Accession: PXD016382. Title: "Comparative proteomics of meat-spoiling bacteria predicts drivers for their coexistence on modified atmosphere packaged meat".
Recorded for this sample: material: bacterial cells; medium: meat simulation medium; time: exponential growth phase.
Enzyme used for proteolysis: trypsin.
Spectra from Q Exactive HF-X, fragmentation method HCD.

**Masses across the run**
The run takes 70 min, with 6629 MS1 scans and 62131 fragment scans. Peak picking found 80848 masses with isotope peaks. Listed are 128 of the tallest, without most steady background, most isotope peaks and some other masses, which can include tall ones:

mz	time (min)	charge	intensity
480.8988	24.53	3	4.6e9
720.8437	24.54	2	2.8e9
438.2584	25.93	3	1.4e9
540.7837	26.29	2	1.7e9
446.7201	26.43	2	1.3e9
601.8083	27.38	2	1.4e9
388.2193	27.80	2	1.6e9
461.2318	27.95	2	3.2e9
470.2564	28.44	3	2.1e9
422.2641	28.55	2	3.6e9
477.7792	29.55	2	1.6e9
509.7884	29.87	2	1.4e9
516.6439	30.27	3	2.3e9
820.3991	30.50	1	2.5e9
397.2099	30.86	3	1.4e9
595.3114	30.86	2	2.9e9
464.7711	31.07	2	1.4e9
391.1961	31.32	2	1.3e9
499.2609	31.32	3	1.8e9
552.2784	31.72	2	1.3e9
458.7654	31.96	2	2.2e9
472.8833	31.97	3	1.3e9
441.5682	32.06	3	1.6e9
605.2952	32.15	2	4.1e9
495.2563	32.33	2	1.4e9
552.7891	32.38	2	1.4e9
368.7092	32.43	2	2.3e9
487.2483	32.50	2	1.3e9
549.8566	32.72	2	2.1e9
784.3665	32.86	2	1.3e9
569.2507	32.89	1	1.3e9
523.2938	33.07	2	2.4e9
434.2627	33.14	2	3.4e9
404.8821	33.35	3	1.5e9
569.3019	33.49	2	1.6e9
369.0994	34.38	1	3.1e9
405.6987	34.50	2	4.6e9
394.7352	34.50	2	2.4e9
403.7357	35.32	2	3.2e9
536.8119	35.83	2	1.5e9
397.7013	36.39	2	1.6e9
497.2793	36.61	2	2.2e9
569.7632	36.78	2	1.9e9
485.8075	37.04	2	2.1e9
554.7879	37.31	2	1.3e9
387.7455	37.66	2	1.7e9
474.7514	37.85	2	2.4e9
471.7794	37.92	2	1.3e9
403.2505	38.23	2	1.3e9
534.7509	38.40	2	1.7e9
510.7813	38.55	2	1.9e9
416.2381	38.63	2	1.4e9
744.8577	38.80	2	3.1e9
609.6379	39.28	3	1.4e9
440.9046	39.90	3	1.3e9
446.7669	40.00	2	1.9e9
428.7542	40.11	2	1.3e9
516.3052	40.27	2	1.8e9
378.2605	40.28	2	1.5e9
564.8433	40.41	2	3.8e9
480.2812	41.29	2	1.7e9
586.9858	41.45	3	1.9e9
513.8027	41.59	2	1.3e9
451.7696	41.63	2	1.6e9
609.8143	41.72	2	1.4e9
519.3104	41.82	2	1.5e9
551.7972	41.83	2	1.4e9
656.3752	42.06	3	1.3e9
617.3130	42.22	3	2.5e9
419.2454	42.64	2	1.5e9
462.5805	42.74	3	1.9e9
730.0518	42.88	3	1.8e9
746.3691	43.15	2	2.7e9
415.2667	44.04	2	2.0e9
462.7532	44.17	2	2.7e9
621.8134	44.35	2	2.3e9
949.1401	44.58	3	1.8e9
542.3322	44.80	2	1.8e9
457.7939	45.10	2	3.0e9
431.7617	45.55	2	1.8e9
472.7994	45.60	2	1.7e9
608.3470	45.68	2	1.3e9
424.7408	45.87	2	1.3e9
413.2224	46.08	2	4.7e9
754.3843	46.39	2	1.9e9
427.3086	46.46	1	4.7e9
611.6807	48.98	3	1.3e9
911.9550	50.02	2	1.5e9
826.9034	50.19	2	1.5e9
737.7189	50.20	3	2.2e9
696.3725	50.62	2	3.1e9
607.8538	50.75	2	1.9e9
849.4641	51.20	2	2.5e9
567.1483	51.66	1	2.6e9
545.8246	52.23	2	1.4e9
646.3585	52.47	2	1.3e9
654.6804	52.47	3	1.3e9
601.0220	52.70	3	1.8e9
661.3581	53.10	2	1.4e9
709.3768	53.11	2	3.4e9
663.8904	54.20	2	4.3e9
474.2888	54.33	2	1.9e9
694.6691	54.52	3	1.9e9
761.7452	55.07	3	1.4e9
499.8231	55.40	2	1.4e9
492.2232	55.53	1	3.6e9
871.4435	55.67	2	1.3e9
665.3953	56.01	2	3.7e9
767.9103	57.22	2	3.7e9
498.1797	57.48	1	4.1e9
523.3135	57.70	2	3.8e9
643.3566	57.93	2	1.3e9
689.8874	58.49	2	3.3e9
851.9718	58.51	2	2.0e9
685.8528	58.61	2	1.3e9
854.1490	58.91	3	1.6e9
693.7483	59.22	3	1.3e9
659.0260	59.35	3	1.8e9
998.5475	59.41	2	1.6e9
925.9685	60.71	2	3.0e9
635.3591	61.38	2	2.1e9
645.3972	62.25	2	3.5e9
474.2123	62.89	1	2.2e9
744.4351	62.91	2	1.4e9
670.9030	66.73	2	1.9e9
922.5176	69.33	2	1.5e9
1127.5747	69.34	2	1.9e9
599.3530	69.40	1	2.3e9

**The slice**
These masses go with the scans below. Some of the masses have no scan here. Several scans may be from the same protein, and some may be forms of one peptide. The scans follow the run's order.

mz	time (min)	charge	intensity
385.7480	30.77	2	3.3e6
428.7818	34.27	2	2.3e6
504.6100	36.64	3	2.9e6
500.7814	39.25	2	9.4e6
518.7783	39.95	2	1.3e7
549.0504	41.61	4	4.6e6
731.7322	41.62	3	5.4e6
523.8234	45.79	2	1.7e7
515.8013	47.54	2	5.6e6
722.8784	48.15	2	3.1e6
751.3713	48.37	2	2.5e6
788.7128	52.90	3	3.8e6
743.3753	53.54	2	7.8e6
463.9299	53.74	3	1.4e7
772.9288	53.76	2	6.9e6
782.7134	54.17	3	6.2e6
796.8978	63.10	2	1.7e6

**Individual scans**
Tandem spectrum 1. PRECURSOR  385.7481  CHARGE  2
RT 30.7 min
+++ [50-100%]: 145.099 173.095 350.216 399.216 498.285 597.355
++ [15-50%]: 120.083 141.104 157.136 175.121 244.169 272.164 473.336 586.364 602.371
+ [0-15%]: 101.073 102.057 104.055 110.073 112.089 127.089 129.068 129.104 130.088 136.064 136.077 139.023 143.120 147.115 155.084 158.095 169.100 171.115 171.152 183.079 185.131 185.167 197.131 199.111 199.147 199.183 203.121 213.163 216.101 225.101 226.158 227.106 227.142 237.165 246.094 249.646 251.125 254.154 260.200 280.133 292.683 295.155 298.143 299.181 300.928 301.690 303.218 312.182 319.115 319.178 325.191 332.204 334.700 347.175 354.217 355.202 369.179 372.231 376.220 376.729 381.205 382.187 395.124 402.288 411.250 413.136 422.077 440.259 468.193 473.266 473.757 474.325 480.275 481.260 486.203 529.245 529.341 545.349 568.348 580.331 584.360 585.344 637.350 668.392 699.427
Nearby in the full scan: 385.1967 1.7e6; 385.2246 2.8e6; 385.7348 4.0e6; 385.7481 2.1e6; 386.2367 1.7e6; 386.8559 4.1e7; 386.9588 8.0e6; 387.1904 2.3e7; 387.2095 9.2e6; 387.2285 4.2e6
Peak identities: y1 +K at 147.115 | y2 +P at 244.169 | y3 +Q at 372.231 | y5 +LT at 586.364 | b2 +AL at 185.131 | y1-H2O at 129.104 | y1-NH3 at 130.088 | y2-H2O at 226.158 | y2-NH3 at 227.142 | y3-H2O at 354.217 | y3-NH3 at 355.202 | y5-H2O at 568.348 | a2 at 157.136 | imm Q at 101.073
Interpretation: ALLTQPK (confidence 65%); else AIITQPK (confidence 25%)
Source protein: HpcH/HpaI aldolase/citrate lyase family protein (RAK27_13175, A0AAW9JWD8)

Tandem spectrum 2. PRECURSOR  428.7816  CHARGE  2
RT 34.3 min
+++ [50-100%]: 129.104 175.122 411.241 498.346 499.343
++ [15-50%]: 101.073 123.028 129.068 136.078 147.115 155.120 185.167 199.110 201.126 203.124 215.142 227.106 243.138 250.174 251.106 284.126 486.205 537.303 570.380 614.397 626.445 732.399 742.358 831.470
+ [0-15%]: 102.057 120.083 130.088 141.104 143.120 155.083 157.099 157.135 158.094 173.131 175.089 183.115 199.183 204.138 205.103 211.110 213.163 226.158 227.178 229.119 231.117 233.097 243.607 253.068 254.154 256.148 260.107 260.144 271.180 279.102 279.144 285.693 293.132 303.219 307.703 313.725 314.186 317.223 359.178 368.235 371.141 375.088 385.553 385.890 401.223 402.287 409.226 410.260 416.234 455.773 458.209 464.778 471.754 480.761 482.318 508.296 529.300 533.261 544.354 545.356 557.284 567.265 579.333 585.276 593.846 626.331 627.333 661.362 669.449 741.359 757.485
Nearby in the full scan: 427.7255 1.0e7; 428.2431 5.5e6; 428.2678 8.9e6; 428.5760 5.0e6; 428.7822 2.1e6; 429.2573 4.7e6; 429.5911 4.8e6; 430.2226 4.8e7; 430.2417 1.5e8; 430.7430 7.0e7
Peak identities: y1 +R at 175.122 | y4 +PLL at 498.346 | y5 +K at 626.445 | y5++ at 313.725 | y6 +M at 757.485 | b2 +VM at 231.117 | y1-NH3 at 158.094 | y2-NH3 at 271.180 | a2 at 203.124
Interpretation: VMKPLLR (confidence 40%)
Source protein: HpcH/HpaI aldolase/citrate lyase family protein (RAK27_13175, A0AAW9JWD8), if the peptide is right
Likely interfering peptide: VIIEVAKEQEK/3 at m/z 429.26, with y1 at 147.115 | b2 at 213.163 | y4 at 533.261 | y5 at 661.362 | y6 at 732.399 | y7 at 831.470

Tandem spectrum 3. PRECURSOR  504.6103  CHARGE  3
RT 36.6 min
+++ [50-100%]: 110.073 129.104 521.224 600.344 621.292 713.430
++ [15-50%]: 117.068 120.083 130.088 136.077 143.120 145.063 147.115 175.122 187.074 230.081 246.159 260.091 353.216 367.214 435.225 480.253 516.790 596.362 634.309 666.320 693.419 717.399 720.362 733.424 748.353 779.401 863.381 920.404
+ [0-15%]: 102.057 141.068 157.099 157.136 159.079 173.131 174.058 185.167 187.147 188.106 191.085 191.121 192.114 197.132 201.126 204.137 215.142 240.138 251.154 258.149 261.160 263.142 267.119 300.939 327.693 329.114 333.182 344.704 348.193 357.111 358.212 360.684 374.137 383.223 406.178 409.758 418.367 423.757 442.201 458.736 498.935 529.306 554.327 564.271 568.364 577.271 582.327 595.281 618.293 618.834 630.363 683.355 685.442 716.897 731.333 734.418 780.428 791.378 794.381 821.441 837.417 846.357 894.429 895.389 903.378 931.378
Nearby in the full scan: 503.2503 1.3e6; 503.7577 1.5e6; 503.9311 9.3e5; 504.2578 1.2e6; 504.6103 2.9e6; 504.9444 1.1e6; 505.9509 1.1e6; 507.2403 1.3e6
Peak identities: y1 +K at 147.115 | y3 +GE at 333.182 | y4 +F at 480.253 | y5 +D at 595.281 | y6 +A at 666.320 | y7 +L at 779.401 | y8++ +H at 458.736 | b5 at 596.362 | b6 +H at 733.424 | b6++ at 367.214 | b7++ +L at 423.757 | b9++ +AD at 516.790 | b11++ +FG at 618.834 | b12++ +E at 683.355 | y1-H2O at 129.104 | y1-NH3 at 130.088 | y2-H2O at 258.149 | y5-H2O at 577.271 | b6-H2O++ at 358.212 | a5 at 568.364 | prec-NH3+++ at 498.935 | imm E at 102.057 | imm H at 110.073 | imm F at 120.083
Interpretation: IRTPQHLADFGEK (confidence 98%)
Source protein: HpcH/HpaI aldolase/citrate lyase family protein (RAK27_13175, A0AAW9JWD8)

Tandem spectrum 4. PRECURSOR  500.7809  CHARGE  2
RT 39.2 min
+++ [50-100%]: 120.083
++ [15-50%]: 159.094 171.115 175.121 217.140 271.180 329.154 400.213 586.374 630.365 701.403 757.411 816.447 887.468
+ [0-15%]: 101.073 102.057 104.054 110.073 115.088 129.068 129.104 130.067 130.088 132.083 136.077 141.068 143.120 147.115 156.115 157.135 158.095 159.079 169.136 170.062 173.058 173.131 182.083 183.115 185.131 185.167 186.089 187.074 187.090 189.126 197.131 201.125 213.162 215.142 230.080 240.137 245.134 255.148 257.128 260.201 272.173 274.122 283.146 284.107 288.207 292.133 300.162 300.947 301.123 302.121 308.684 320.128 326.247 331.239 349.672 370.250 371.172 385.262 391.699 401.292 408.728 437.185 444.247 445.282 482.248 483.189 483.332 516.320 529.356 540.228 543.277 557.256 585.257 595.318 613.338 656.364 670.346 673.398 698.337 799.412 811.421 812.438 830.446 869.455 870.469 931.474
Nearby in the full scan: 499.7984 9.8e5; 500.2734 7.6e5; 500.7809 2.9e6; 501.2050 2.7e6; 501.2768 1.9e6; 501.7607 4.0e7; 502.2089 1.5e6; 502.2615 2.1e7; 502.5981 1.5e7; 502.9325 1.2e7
Peak identities: y1 +R at 175.121 | y2 +L at 288.207 | y3 +I at 401.292 | y4 +Q at 529.356 | y5 +G at 586.374 | y6 +D at 701.403 | y7 +E at 830.446 | y8 +G at 887.468 | b2 +LG at 171.115 | b3 +E at 300.162 | y1-NH3 at 158.095 | y2-NH3 at 271.180 | y7-H2O at 812.438 | y8-H2O at 869.455 | a2 at 143.120 | imm Q at 101.073 | imm E at 102.057
Interpretation: LGEDGQILR (confidence 99%)
Source protein: HpcH/HpaI aldolase/citrate lyase family protein (RAK27_13175, A0AAW9JWD8)
Likely interfering peptide: ADWNANALK/2 at m/z 501.76, with y1 at 147.115 | b2 at 187.074 | y2 at 260.201 | y3 at 331.239 | y4 at 445.282 | y5 at 516.320 | y6 at 630.365 | y7 at 816.447 | y8 at 931.474

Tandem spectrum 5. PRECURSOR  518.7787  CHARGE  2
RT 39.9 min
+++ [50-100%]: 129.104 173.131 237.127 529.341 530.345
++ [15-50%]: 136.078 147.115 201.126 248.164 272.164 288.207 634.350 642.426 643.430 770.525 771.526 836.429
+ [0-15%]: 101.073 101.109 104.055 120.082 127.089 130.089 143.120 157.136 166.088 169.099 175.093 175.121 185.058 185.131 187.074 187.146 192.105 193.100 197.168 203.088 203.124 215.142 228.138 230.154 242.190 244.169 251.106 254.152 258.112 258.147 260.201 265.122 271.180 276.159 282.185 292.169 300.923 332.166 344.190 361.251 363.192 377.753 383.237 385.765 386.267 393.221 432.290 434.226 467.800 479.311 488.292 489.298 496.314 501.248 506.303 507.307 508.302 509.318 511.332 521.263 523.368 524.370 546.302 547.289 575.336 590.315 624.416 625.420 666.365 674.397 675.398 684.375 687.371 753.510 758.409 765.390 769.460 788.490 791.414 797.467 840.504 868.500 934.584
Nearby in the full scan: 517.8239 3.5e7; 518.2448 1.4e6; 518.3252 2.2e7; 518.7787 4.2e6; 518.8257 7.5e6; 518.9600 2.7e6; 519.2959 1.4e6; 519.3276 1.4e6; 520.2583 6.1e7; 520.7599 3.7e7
Peak identities: y1 +K at 147.115 | y2 +E at 276.159 | y3 +S at 363.192 | y4 +A at 434.226 | y5 +S at 521.263 | y6 +I at 634.350 | y7 +M at 765.390 | y8 +A at 836.429 | b2 +SL at 201.126 | b3 +A at 272.164 | y1-H2O at 129.104 | y1-NH3 at 130.089 | y2-H2O at 258.147 | b3-H2O at 254.152 | a2 at 173.131 | a3 at 244.169 | MIS internal at 332.166 | imm K at 101.109 | imm M at 104.055
Interpretation: SLAMISASEK (confidence 99%)
Source protein: HpcH/HpaI aldolase/citrate lyase family protein (RAK27_13175, A0AAW9JWD8)
Likely interfering peptide: TYKIPALTK/2 at m/z 517.82, with y2 at 248.164 | b2 at 265.122 | y3 at 361.251 | b3 at 393.221 | y4 at 432.290 | b4 at 506.303 | y5 at 529.341 | y6 at 642.426 | b6 at 674.397 | y7 at 770.525

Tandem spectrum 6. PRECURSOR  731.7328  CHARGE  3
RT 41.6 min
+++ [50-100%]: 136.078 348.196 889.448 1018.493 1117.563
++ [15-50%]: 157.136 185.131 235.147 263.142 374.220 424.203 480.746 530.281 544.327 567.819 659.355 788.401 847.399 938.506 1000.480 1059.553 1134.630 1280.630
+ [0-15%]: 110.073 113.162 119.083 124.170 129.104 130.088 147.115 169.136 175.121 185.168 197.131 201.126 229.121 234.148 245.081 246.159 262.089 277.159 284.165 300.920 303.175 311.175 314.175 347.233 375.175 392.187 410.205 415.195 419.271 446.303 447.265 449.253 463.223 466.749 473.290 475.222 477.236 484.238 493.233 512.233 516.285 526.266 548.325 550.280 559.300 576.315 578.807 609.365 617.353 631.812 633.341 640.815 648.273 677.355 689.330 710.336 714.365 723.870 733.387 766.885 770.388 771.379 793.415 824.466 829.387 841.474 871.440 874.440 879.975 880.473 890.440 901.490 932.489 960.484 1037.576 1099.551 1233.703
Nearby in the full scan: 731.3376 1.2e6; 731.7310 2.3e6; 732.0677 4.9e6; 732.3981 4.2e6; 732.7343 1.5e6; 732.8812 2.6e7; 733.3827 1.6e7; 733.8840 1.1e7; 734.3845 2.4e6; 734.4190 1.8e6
Peak identities: y1 +K at 147.115 | y2 +S at 234.148 | y3 +I at 347.233 | y4 +V at 446.303 | y5 +Y at 609.365 | y7 +SQ at 824.466 | y8 +N at 938.506 | y9 +V at 1037.576 | y10 +P at 1134.630 | y10++ at 567.819 | y11 +V at 1233.703 | y11++ at 617.353 | y15++ at 841.474 | b2 +TC[+57.0215] at 262.089 | b3 +I at 375.175 | b4 +H at 512.233 | b6 +PT at 710.336 | b7 +H at 847.399 | b7++ at 424.203 | b8 +I at 960.484 | b8++ at 480.746 | b9 +V at 1059.553 | b9++ at 530.281 | b10++ +P at 578.807 | b15++ at 874.440 | y1-H2O at 129.104 | y1-NH3 at 130.088 | y10-NH3++ at 559.300 | y16-NH3++ at 901.490 | b7-H2O at 829.387 | b7-H2O++ at 415.195 | a4 at 484.238 | a8 at 932.489 | PVN internal at 311.175 | IHPT internal at 449.253 | PVNSQ internal at 526.266 | PTHIV internal at 548.325 | PVNSQY internal at 689.330 | imm H at 110.073 | imm Y at 136.078
Interpretation: TC[+57.0215]IHPTHIVPVNSQYVISK (confidence 99%)
Source protein: HpcH/HpaI aldolase/citrate lyase family protein (RAK27_13175, A0AAW9JWD8)

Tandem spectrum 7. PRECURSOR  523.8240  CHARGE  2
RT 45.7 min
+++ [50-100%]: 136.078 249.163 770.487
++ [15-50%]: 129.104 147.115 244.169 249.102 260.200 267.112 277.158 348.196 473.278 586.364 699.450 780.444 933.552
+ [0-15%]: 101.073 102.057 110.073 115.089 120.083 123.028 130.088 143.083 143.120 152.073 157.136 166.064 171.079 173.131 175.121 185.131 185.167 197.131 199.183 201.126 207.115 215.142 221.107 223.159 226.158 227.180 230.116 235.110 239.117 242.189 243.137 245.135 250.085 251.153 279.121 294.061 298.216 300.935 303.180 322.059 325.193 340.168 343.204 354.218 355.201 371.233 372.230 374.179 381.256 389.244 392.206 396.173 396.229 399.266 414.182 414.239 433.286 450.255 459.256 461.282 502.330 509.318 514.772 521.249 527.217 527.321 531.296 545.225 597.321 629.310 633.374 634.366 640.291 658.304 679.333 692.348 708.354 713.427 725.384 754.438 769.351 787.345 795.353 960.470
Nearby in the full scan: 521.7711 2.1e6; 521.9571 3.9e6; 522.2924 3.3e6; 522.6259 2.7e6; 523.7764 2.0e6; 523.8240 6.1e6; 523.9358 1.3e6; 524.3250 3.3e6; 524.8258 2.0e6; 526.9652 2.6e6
Peak identities: y1 +K at 147.115 | y2 +P at 244.169 | y3 +Q at 372.230 | y4 +T at 473.278 | y5 +L at 586.364 | y6 +L at 699.450 | y7 +A at 770.487 | y8 +Y at 933.552 | b2 +IY at 277.158 | b3 +A at 348.196 | b4 +L at 461.282 | y1-H2O at 129.104 | y1-NH3 at 130.088 | y2-H2O at 226.158 | y3-H2O at 354.218 | y3-NH3 at 355.201 | a2 at 249.163 | a4 at 433.286 | AL-CO internal at 157.136 | AL internal at 185.131 | LT-H2O internal at 197.131 | LL-CO internal at 199.183 | YA-CO internal at 207.115 | LT internal at 215.142 | LL internal at 227.180 | TQ internal at 230.116 | YA internal at 235.110 | ALL internal at 298.216 | LTQ-H2O internal at 325.193 | LTQ internal at 343.204 | ALLT internal at 399.266 | imm Q at 101.073 | imm Y at 136.078
Interpretation: IYALLTQPK (confidence 99%)
Source protein: HpcH/HpaI aldolase/citrate lyase family protein (RAK27_13175, A0AAW9JWD8)

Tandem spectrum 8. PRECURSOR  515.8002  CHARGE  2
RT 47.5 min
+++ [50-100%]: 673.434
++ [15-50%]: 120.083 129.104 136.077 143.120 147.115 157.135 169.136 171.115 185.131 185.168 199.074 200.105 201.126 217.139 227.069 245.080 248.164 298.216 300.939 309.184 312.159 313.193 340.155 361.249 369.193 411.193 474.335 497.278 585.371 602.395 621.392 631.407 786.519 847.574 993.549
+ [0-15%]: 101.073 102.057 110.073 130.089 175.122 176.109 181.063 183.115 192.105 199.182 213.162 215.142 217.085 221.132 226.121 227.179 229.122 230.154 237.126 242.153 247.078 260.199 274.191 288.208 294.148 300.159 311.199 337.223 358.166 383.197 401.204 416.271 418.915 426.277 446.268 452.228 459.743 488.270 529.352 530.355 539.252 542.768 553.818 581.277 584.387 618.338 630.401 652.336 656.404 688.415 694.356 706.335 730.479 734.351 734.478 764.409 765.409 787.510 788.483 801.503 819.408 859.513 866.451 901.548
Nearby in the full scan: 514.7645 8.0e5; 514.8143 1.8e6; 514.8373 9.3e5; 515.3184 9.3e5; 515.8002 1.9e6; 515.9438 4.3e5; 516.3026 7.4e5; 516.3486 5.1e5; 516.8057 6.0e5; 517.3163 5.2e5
Peak identities: y1 +K at 147.115 | y2 +T at 248.164 | y3 +I at 361.249 | y4 +I at 474.335 | y5 +Q at 602.395 | y6 +A at 673.434 | y6++ at 337.223 | y7 +I at 786.519 | y8 +D at 901.548 | b2 +ED at 245.080 | b3 +I at 358.166 | y1-H2O at 129.104 | y1-NH3 at 130.089 | y2-H2O at 230.154 | y5-H2O at 584.387 | y5-NH3 at 585.371 | y6-NH3 at 656.404 | b2-H2O at 227.069 | b3-H2O at 340.155 | b4-H2O at 411.193 | b5-H2O at 539.252 | b6-H2O at 652.336 | a1 at 102.057 | a2 at 217.085 | DIA internal at 300.159 | IAQ internal at 313.193 | IAQI internal at 426.277 | imm Q at 101.073
Interpretation: EDIAQIITK (confidence 99%)
Source protein: HpcH/HpaI aldolase/citrate lyase family protein (RAK27_13175, A0AAW9JWD8)

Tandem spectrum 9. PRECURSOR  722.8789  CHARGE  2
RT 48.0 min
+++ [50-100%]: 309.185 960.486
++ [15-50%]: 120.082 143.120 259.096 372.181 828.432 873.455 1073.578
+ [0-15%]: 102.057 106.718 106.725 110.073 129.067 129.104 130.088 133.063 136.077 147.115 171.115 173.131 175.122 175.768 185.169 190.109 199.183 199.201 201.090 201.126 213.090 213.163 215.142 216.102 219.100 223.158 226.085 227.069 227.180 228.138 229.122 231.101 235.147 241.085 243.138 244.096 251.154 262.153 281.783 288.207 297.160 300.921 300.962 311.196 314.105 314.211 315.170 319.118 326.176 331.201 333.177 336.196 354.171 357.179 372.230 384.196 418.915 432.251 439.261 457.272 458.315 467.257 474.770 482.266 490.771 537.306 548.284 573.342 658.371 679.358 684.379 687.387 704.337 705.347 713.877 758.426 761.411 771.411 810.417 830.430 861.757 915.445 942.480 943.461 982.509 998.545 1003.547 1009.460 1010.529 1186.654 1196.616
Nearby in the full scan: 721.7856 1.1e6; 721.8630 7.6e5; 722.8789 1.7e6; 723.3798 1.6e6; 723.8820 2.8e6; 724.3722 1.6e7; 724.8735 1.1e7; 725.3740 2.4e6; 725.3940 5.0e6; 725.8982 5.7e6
Peak identities: y1 +R at 175.122 | y2 +I at 288.207 | y4 +GL at 458.315 | y5 +D at 573.342 | y6 +N at 687.387 | y7 +A at 758.426 | y8 +D at 873.455 | y9 +S at 960.486 | y10 +I at 1073.578 | y11 +L at 1186.654 | b2 +EE at 259.096 | b3 +L at 372.181 | y9-H2O at 942.480 | y9-NH3 at 943.461 | b2-H2O at 241.085 | b3-H2O at 354.171 | b4-H2O at 467.257 | a1 at 102.057 | a2 at 231.101 | prec-H2O++ at 713.877 | LIS internal at 314.211
Interpretation: EELISDANDGLIR (confidence 99%)
Source protein: HpcH/HpaI aldolase/citrate lyase family protein (RAK27_13175, A0AAW9JWD8)

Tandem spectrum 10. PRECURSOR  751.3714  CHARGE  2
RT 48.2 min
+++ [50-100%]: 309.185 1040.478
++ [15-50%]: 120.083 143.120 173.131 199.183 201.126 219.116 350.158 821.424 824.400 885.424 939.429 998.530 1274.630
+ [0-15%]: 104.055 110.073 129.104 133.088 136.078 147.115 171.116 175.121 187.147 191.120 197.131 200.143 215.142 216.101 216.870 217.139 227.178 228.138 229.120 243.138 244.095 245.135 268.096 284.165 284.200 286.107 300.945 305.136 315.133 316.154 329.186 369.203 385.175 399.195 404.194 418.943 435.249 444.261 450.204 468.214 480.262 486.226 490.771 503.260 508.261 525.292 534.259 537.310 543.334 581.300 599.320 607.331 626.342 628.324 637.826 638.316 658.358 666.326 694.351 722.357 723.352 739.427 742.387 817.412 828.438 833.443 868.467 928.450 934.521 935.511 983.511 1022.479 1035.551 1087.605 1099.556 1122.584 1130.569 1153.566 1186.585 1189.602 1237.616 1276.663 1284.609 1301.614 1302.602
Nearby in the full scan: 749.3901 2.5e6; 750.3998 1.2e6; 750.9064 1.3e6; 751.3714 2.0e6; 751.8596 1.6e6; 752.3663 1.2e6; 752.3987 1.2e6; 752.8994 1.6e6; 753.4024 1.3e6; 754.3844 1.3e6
Peak identities: y1 +R at 175.121 | y4 +SVM[+15.9949] at 508.261 | y5 +V at 607.331 | y6 +D at 722.357 | y7 +Y at 885.424 | y9 +TI at 1099.556 | y10 +S at 1186.585 | y11 +D at 1301.614 | b2 +SI at 201.126 | b3 +D at 316.154 | y2-NH3 at 305.136 | y4-CH4SO at 444.261 | y5-CH4SO at 543.334 | y6-CH4SO at 658.358 | y7-CH4SO at 821.424 | y11-CH4SO at 1237.616 | y11-NH3 at 1284.609 | b4-H2O at 385.175 | b5-H2O at 486.226 | a2 at 173.131 | imm M at 104.055 | imm Y at 136.078
Interpretation: SIDSTIYDVSVM[+15.9949]R (confidence 99%)
Source protein: HpcH/HpaI aldolase/citrate lyase family protein (RAK27_13175, A0AAW9JWD8)
Likely interfering peptide: FAMITDTGYVNDR/2 at m/z 751.86, with b2 at 219.116 | b3 at 350.158 | y3 at 404.194 | y4 at 503.260 | y5 at 666.326 | y6 at 723.352 | y7 at 824.400 | y8 at 939.429 | y9 at 1040.478 | y10 at 1153.566

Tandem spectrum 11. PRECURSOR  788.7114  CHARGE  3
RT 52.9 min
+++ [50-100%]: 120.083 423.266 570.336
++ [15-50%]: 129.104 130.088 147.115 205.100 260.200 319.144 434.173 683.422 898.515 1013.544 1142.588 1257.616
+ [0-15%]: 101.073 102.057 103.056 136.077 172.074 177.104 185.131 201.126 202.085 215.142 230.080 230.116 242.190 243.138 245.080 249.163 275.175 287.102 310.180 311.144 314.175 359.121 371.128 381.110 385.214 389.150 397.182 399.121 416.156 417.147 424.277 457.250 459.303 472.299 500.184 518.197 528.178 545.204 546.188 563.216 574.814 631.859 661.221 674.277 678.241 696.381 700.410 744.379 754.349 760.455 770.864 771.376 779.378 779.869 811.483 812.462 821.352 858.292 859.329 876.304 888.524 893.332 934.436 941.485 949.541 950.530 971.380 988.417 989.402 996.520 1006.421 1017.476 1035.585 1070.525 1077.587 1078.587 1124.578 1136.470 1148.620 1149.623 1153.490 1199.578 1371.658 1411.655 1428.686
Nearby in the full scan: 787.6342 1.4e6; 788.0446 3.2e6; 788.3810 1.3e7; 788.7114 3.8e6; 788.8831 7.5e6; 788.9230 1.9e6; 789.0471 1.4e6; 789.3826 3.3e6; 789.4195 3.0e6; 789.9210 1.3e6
Peak identities: y1 +K at 147.115 | y2 +Y at 310.180 | y3 +F at 457.250 | y4 +I at 570.336 | y7 +ENQ at 941.485 | y8 +E at 1070.525 | y9 +E at 1199.578 | y11 +TQ at 1428.686 | b5 at 674.277 | b6 +F at 821.352 | b7 +L at 934.436 | y1-H2O at 129.104 | y1-NH3 at 130.088 | y11-NH3 at 1411.655 | b8-H2O at 1017.476 | imm Q at 101.073 | imm E at 102.057 | imm F at 120.083 | imm Y at 136.077
Interpretation: M[+15.9949]QHFNFLTQEEENQIFYK at M+2 (confidence 98%)
Source protein: HpcH/HpaI aldolase/citrate lyase family protein (RAK27_13175, A0AAW9JWD8)

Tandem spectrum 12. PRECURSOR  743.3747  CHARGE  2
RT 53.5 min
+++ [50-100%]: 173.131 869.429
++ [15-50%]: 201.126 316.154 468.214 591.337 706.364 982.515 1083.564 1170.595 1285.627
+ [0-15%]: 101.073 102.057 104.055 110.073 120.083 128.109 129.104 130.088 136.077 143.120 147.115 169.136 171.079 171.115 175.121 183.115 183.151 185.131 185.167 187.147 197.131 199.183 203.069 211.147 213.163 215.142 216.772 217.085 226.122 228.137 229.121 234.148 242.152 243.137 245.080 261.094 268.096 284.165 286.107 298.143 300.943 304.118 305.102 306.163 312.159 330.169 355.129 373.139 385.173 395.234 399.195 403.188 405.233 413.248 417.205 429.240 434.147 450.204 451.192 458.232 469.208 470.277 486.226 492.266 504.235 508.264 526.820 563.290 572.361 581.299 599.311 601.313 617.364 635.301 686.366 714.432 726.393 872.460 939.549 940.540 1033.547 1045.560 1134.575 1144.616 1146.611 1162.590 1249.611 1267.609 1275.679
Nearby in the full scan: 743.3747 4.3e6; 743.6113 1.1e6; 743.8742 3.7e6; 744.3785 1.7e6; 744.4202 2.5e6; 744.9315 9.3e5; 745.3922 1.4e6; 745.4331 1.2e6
Against scan 10, this peptide measures about 15.99 Da lighter. Recurring here: scan 10's b2, b3 and y1. Shifted by that mass: that scan's y4 to 492.266, y5 to 591.337, y6 to 706.364, y7 to 869.429, y9 to 1083.564.
Peak identities: y1 +R at 175.121 | y2 +M at 306.163 | y3 +V at 405.233 | y4 +S at 492.266 | y5 +V at 591.337 | y6 +D at 706.364 | y7 +Y at 869.429 | y8 +I at 982.515 | y9 +T at 1083.564 | y10 +S at 1170.595 | y11 +D at 1285.627 | b2 +SI at 201.126 | b3 +D at 316.154 | b4 +S at 403.188 | b5 +T at 504.235 | y11-H2O at 1267.609 | b2-H2O at 183.115 | b3-H2O at 298.143 | b4-H2O at 385.173 | b5-H2O at 486.226 | b6-H2O at 599.311 | a2 at 173.131 | TI-CO internal at 187.147 | TI-H2O internal at 197.131 | DS internal at 203.069 | TI internal at 215.142 | ID internal at 229.121 | DST-H2O internal at 286.107 | DST internal at 304.118 | IDST internal at 417.205 | imm M at 104.055 | imm Y at 136.077
Interpretation: SIDSTIYDVSVMR (confidence 99%)
Source protein: HpcH/HpaI aldolase/citrate lyase family protein (RAK27_13175, A0AAW9JWD8)

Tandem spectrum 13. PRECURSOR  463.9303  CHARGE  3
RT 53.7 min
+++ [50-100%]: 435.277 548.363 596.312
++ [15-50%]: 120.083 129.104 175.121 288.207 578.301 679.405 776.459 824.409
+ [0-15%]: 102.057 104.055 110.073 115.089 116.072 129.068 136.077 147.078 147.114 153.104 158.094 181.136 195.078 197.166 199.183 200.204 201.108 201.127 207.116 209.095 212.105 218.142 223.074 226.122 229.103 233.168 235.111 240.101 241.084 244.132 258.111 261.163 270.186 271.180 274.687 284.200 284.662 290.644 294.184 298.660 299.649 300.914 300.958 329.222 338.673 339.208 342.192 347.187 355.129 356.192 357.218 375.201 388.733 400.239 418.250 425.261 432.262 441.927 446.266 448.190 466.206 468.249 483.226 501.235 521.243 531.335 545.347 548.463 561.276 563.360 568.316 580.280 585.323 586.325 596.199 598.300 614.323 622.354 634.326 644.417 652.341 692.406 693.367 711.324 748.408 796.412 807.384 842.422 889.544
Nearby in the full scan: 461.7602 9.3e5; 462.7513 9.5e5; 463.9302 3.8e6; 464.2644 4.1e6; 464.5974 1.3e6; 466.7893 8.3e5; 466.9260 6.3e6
Peak identities: y1 +R at 175.121 | y2 +I at 288.207 | y3 +F at 435.277 | y3++ at 218.142 | y4 +I at 548.363 | y4++ at 274.687 | y5 +M at 679.405 | y6 +P at 776.459 | y6++ at 388.733 | y7 +L at 889.544 | b2 +EQ at 258.111 | b4 +DK at 501.235 | b5 +L at 614.323 | b6++ +P at 356.192 | b7 +M at 842.422 | y1-NH3 at 158.094 | y2-NH3 at 271.180 | y3-NH3 at 418.250 | y4-NH3 at 531.335 | y10-NH3++ at 622.354 | b2-H2O at 240.101 | b2-NH3 at 241.084 | b3-H2O at 355.129 | b4-H2O at 483.226 | b5-H2O at 596.312 | b5-H2O++ at 298.660 | b6-H2O at 693.367 | b6-H2O++ at 347.187 | b7-H2O at 824.409 | a1 at 102.057 | a5 at 586.325 | PM-CO internal at 201.108 | PM internal at 229.103 | IF-CO internal at 233.168 | DK internal at 244.132 | IF internal at 261.163 | LPM internal at 342.192 | DKL internal at 357.218 | imm M at 104.055 | imm F at 120.083
Interpretation: EQDKLPMIFIR (confidence 99%)
Source protein: HpcH/HpaI aldolase/citrate lyase family protein (RAK27_13175, A0AAW9JWD8)

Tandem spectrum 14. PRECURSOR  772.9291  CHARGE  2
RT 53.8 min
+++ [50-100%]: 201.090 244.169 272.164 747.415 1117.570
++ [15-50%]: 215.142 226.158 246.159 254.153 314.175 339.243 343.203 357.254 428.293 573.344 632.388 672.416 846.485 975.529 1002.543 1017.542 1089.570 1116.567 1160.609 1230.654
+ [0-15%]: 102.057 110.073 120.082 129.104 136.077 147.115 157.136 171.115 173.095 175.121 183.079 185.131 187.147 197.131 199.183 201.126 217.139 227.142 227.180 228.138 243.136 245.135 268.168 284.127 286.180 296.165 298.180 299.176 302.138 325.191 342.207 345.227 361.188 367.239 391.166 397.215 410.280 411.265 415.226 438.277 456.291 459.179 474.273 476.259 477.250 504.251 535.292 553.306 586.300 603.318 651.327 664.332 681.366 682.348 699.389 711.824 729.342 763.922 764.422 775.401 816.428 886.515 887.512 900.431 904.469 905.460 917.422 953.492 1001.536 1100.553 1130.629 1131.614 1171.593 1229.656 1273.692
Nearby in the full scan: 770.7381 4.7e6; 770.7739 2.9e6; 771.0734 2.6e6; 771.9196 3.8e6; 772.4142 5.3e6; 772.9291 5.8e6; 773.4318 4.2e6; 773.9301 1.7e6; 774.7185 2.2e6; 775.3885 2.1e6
Peak identities: y1 +K at 147.115 | y2 +P at 244.169 | y3 +L at 357.254 | y4 +A at 428.293 | y6 +GF at 632.388 | y7 +N[+0.9840] at 747.415 | y8 +V at 846.485 | y9 +E at 975.529 | y10 +N at 1089.570 | y11 +A at 1160.609 | y12 +L at 1273.692 | b2 +LG at 171.115 | b3 +T at 272.164 | b5 +LA at 456.291 | b11 at 1117.570 | y1-H2O at 129.104 | y2-H2O at 226.158 | y2-NH3 at 227.142 | y3-H2O at 339.243 | y4-H2O at 410.280 | y4-NH3 at 411.265 | b3-H2O at 254.153 | b4-H2O at 367.239 | b5-H2O at 438.277 | b6-NH3 at 553.306 | b7-H2O at 681.366 | b7-NH3 at 682.348 | prec-H2O++ at 763.922 | prec-NH3++ at 764.422 | LA-CO internal at 157.136 | LA internal at 185.131 | TL-CO internal at 187.147 | TL-H2O internal at 197.131 | TL internal at 215.142 | TLA-H2O internal at 268.168 | TLA internal at 286.180 | LAN internal at 299.176 | GTLA internal at 343.203 | N[+0.9840]GFA internal at 391.166 | imm E at 102.057 | imm F at 120.082
Interpretation: LGTLANEVN[+0.9840]GFALPK (confidence 99%)
Source protein: HpcH/HpaI aldolase/citrate lyase family protein (RAK27_13175, A0AAW9JWD8)

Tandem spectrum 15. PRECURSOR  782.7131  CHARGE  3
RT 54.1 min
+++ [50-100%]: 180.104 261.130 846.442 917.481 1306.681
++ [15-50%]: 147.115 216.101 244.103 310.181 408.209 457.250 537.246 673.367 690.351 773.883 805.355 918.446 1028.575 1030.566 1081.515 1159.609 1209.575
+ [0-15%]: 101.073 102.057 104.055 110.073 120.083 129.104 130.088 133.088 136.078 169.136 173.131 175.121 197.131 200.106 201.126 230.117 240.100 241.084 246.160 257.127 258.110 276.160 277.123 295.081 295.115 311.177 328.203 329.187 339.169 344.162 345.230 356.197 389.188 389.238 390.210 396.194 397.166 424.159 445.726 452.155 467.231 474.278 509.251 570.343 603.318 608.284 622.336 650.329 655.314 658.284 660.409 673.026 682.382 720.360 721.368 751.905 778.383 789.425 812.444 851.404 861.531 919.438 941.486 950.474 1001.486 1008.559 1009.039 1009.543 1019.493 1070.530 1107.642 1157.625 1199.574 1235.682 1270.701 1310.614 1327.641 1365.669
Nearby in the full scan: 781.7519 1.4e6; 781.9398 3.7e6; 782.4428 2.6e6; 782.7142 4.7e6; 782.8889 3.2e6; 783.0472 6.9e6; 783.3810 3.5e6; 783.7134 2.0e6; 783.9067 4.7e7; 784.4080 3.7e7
Peak identities: y1 +K at 147.115 | y2 +Y at 310.181 | y3 +F at 457.250 | y6 +NQI at 812.444 | y7 +E at 941.486 | y8 +E at 1070.530 | y9 +E at 1199.574 | y10 +Q at 1327.641 | b3 +MQH at 397.166 | b5 +FN at 658.284 | b6 +F at 805.355 | b7 +L at 918.446 | b8 +T at 1019.493 | y1-H2O at 129.104 | y1-NH3 at 130.088 | y10-NH3 at 1310.614 | y10-H2O++ at 655.314 | b8-H2O at 1001.486 | imm Q at 101.073 | imm E at 102.057 | imm M at 104.055 | imm H at 110.073 | imm F at 120.083 | imm Y at 136.078
Interpretation: MQHFNFLTQEEENQIFYK (confidence 99%)
Source protein: HpcH/HpaI aldolase/citrate lyase family protein (RAK27_13175, A0AAW9JWD8)
Likely interfering peptide: QAGVGAMVMSEISER/2 at m/z 782.89, with y1 at 175.121 | b2 at 200.106 | b3 at 257.127 | b4 at 356.197 | y6 at 720.360 | y7 at 851.404 | y8 at 950.474 | y9 at 1081.515 | y11 at 1209.575 | y13 at 1365.669

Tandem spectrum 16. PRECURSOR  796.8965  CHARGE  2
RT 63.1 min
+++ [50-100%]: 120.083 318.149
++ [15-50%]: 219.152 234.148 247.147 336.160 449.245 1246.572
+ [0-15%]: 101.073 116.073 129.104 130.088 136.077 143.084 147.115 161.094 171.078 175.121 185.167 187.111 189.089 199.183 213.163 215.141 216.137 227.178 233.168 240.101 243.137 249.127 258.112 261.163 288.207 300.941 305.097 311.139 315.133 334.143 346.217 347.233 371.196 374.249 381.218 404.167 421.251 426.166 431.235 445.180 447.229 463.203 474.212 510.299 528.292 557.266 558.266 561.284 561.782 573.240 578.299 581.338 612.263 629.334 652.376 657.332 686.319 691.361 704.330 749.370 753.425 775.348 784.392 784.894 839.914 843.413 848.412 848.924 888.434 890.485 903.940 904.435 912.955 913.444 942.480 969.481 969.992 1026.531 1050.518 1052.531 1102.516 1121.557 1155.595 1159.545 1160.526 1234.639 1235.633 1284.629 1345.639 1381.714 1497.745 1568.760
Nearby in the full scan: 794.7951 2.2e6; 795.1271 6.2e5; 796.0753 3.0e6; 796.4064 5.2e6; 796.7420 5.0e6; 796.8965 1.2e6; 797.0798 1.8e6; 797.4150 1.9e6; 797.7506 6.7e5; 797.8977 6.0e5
Peak identities: y1 +K at 147.115 | y2 +S at 234.148 | y3 +F at 381.218 | y4 +F at 528.292 | y5 +E at 657.332 | y6 +W at 843.413 | y7 +V at 942.480 | y8 +C[+57.0215] at 1102.516 | y9 +G at 1159.545 | y10 +S at 1246.572 | y11 +V at 1345.639 | b2 +FV at 247.147 | b3 +V at 346.217 | b7 at 749.370 | y1-H2O at 129.104 | y1-NH3 at 130.088 | y2-H2O at 216.137 | a2 at 219.152 | SGC[+57.0215] internal at 305.097 | VSGC[+57.0215] internal at 404.167 | WEF internal at 463.203 | imm F at 120.083
Interpretation: FVVSGC[+57.0215]VWEFFSK at M+1 (confidence 99%)
Source protein: HpcH/HpaI aldolase/citrate lyase family protein (RAK27_13175, A0AAW9JWD8)

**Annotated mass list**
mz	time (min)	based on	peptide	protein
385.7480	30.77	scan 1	ALLTQPK (I or L uncertain)	HpcH/HpaI aldolase/citrate lyase family protein (A0AAW9JWD8)
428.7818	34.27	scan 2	VMKPLLR (only a guess)	HpcH/HpaI aldolase/citrate lyase family protein (A0AAW9JWD8), if the peptide is right
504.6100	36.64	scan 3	IRTPQHLADFGEK	HpcH/HpaI aldolase/citrate lyase family protein (A0AAW9JWD8)
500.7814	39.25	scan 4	LGEDGQILR	HpcH/HpaI aldolase/citrate lyase family protein (A0AAW9JWD8)
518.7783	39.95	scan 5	SLAMISASEK	HpcH/HpaI aldolase/citrate lyase family protein (A0AAW9JWD8)
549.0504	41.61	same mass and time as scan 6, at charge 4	TC[+57.0215]IHPTHIVPVNSQYVISK	HpcH/HpaI aldolase/citrate lyase family protein (A0AAW9JWD8)
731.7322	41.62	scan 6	TC[+57.0215]IHPTHIVPVNSQYVISK	HpcH/HpaI aldolase/citrate lyase family protein (A0AAW9JWD8)
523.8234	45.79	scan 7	IYALLTQPK	HpcH/HpaI aldolase/citrate lyase family protein (A0AAW9JWD8)
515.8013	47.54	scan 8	EDIAQIITK	HpcH/HpaI aldolase/citrate lyase family protein (A0AAW9JWD8)
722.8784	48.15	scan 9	EELISDANDGLIR	HpcH/HpaI aldolase/citrate lyase family protein (A0AAW9JWD8)
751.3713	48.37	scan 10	SIDSTIYDVSVM[+15.9949]R	HpcH/HpaI aldolase/citrate lyase family protein (A0AAW9JWD8)
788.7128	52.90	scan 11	M[+15.9949]QHFNFLTQEEENQIFYK at M+2	HpcH/HpaI aldolase/citrate lyase family protein (A0AAW9JWD8)
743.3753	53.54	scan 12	SIDSTIYDVSVMR	HpcH/HpaI aldolase/citrate lyase family protein (A0AAW9JWD8)
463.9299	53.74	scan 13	EQDKLPMIFIR	HpcH/HpaI aldolase/citrate lyase family protein (A0AAW9JWD8)
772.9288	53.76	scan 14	LGTLANEVN[+0.9840]GFALPK	HpcH/HpaI aldolase/citrate lyase family protein (A0AAW9JWD8)
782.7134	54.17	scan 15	MQHFNFLTQEEENQIFYK	HpcH/HpaI aldolase/citrate lyase family protein (A0AAW9JWD8)
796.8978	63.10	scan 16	FVVSGC[+57.0215]VWEFFSK at M+1	HpcH/HpaI aldolase/citrate lyase family protein (A0AAW9JWD8)

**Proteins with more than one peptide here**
- Scans 1, 3, 4, 5, 6, 7, 8, 9, 10, 11, 12, 13, 14, 15 and 16: 13 peptides of HpcH/HpaI aldolase/citrate lyase family protein (RAK27_13175, A0AAW9JWD8). These scans cover residues 1-18, 30-39, 57-65, 111-149, 197-205, 229-241, 257-269, 287-308 and 322-340 of its 409 residues. Scan 2 may belong here too.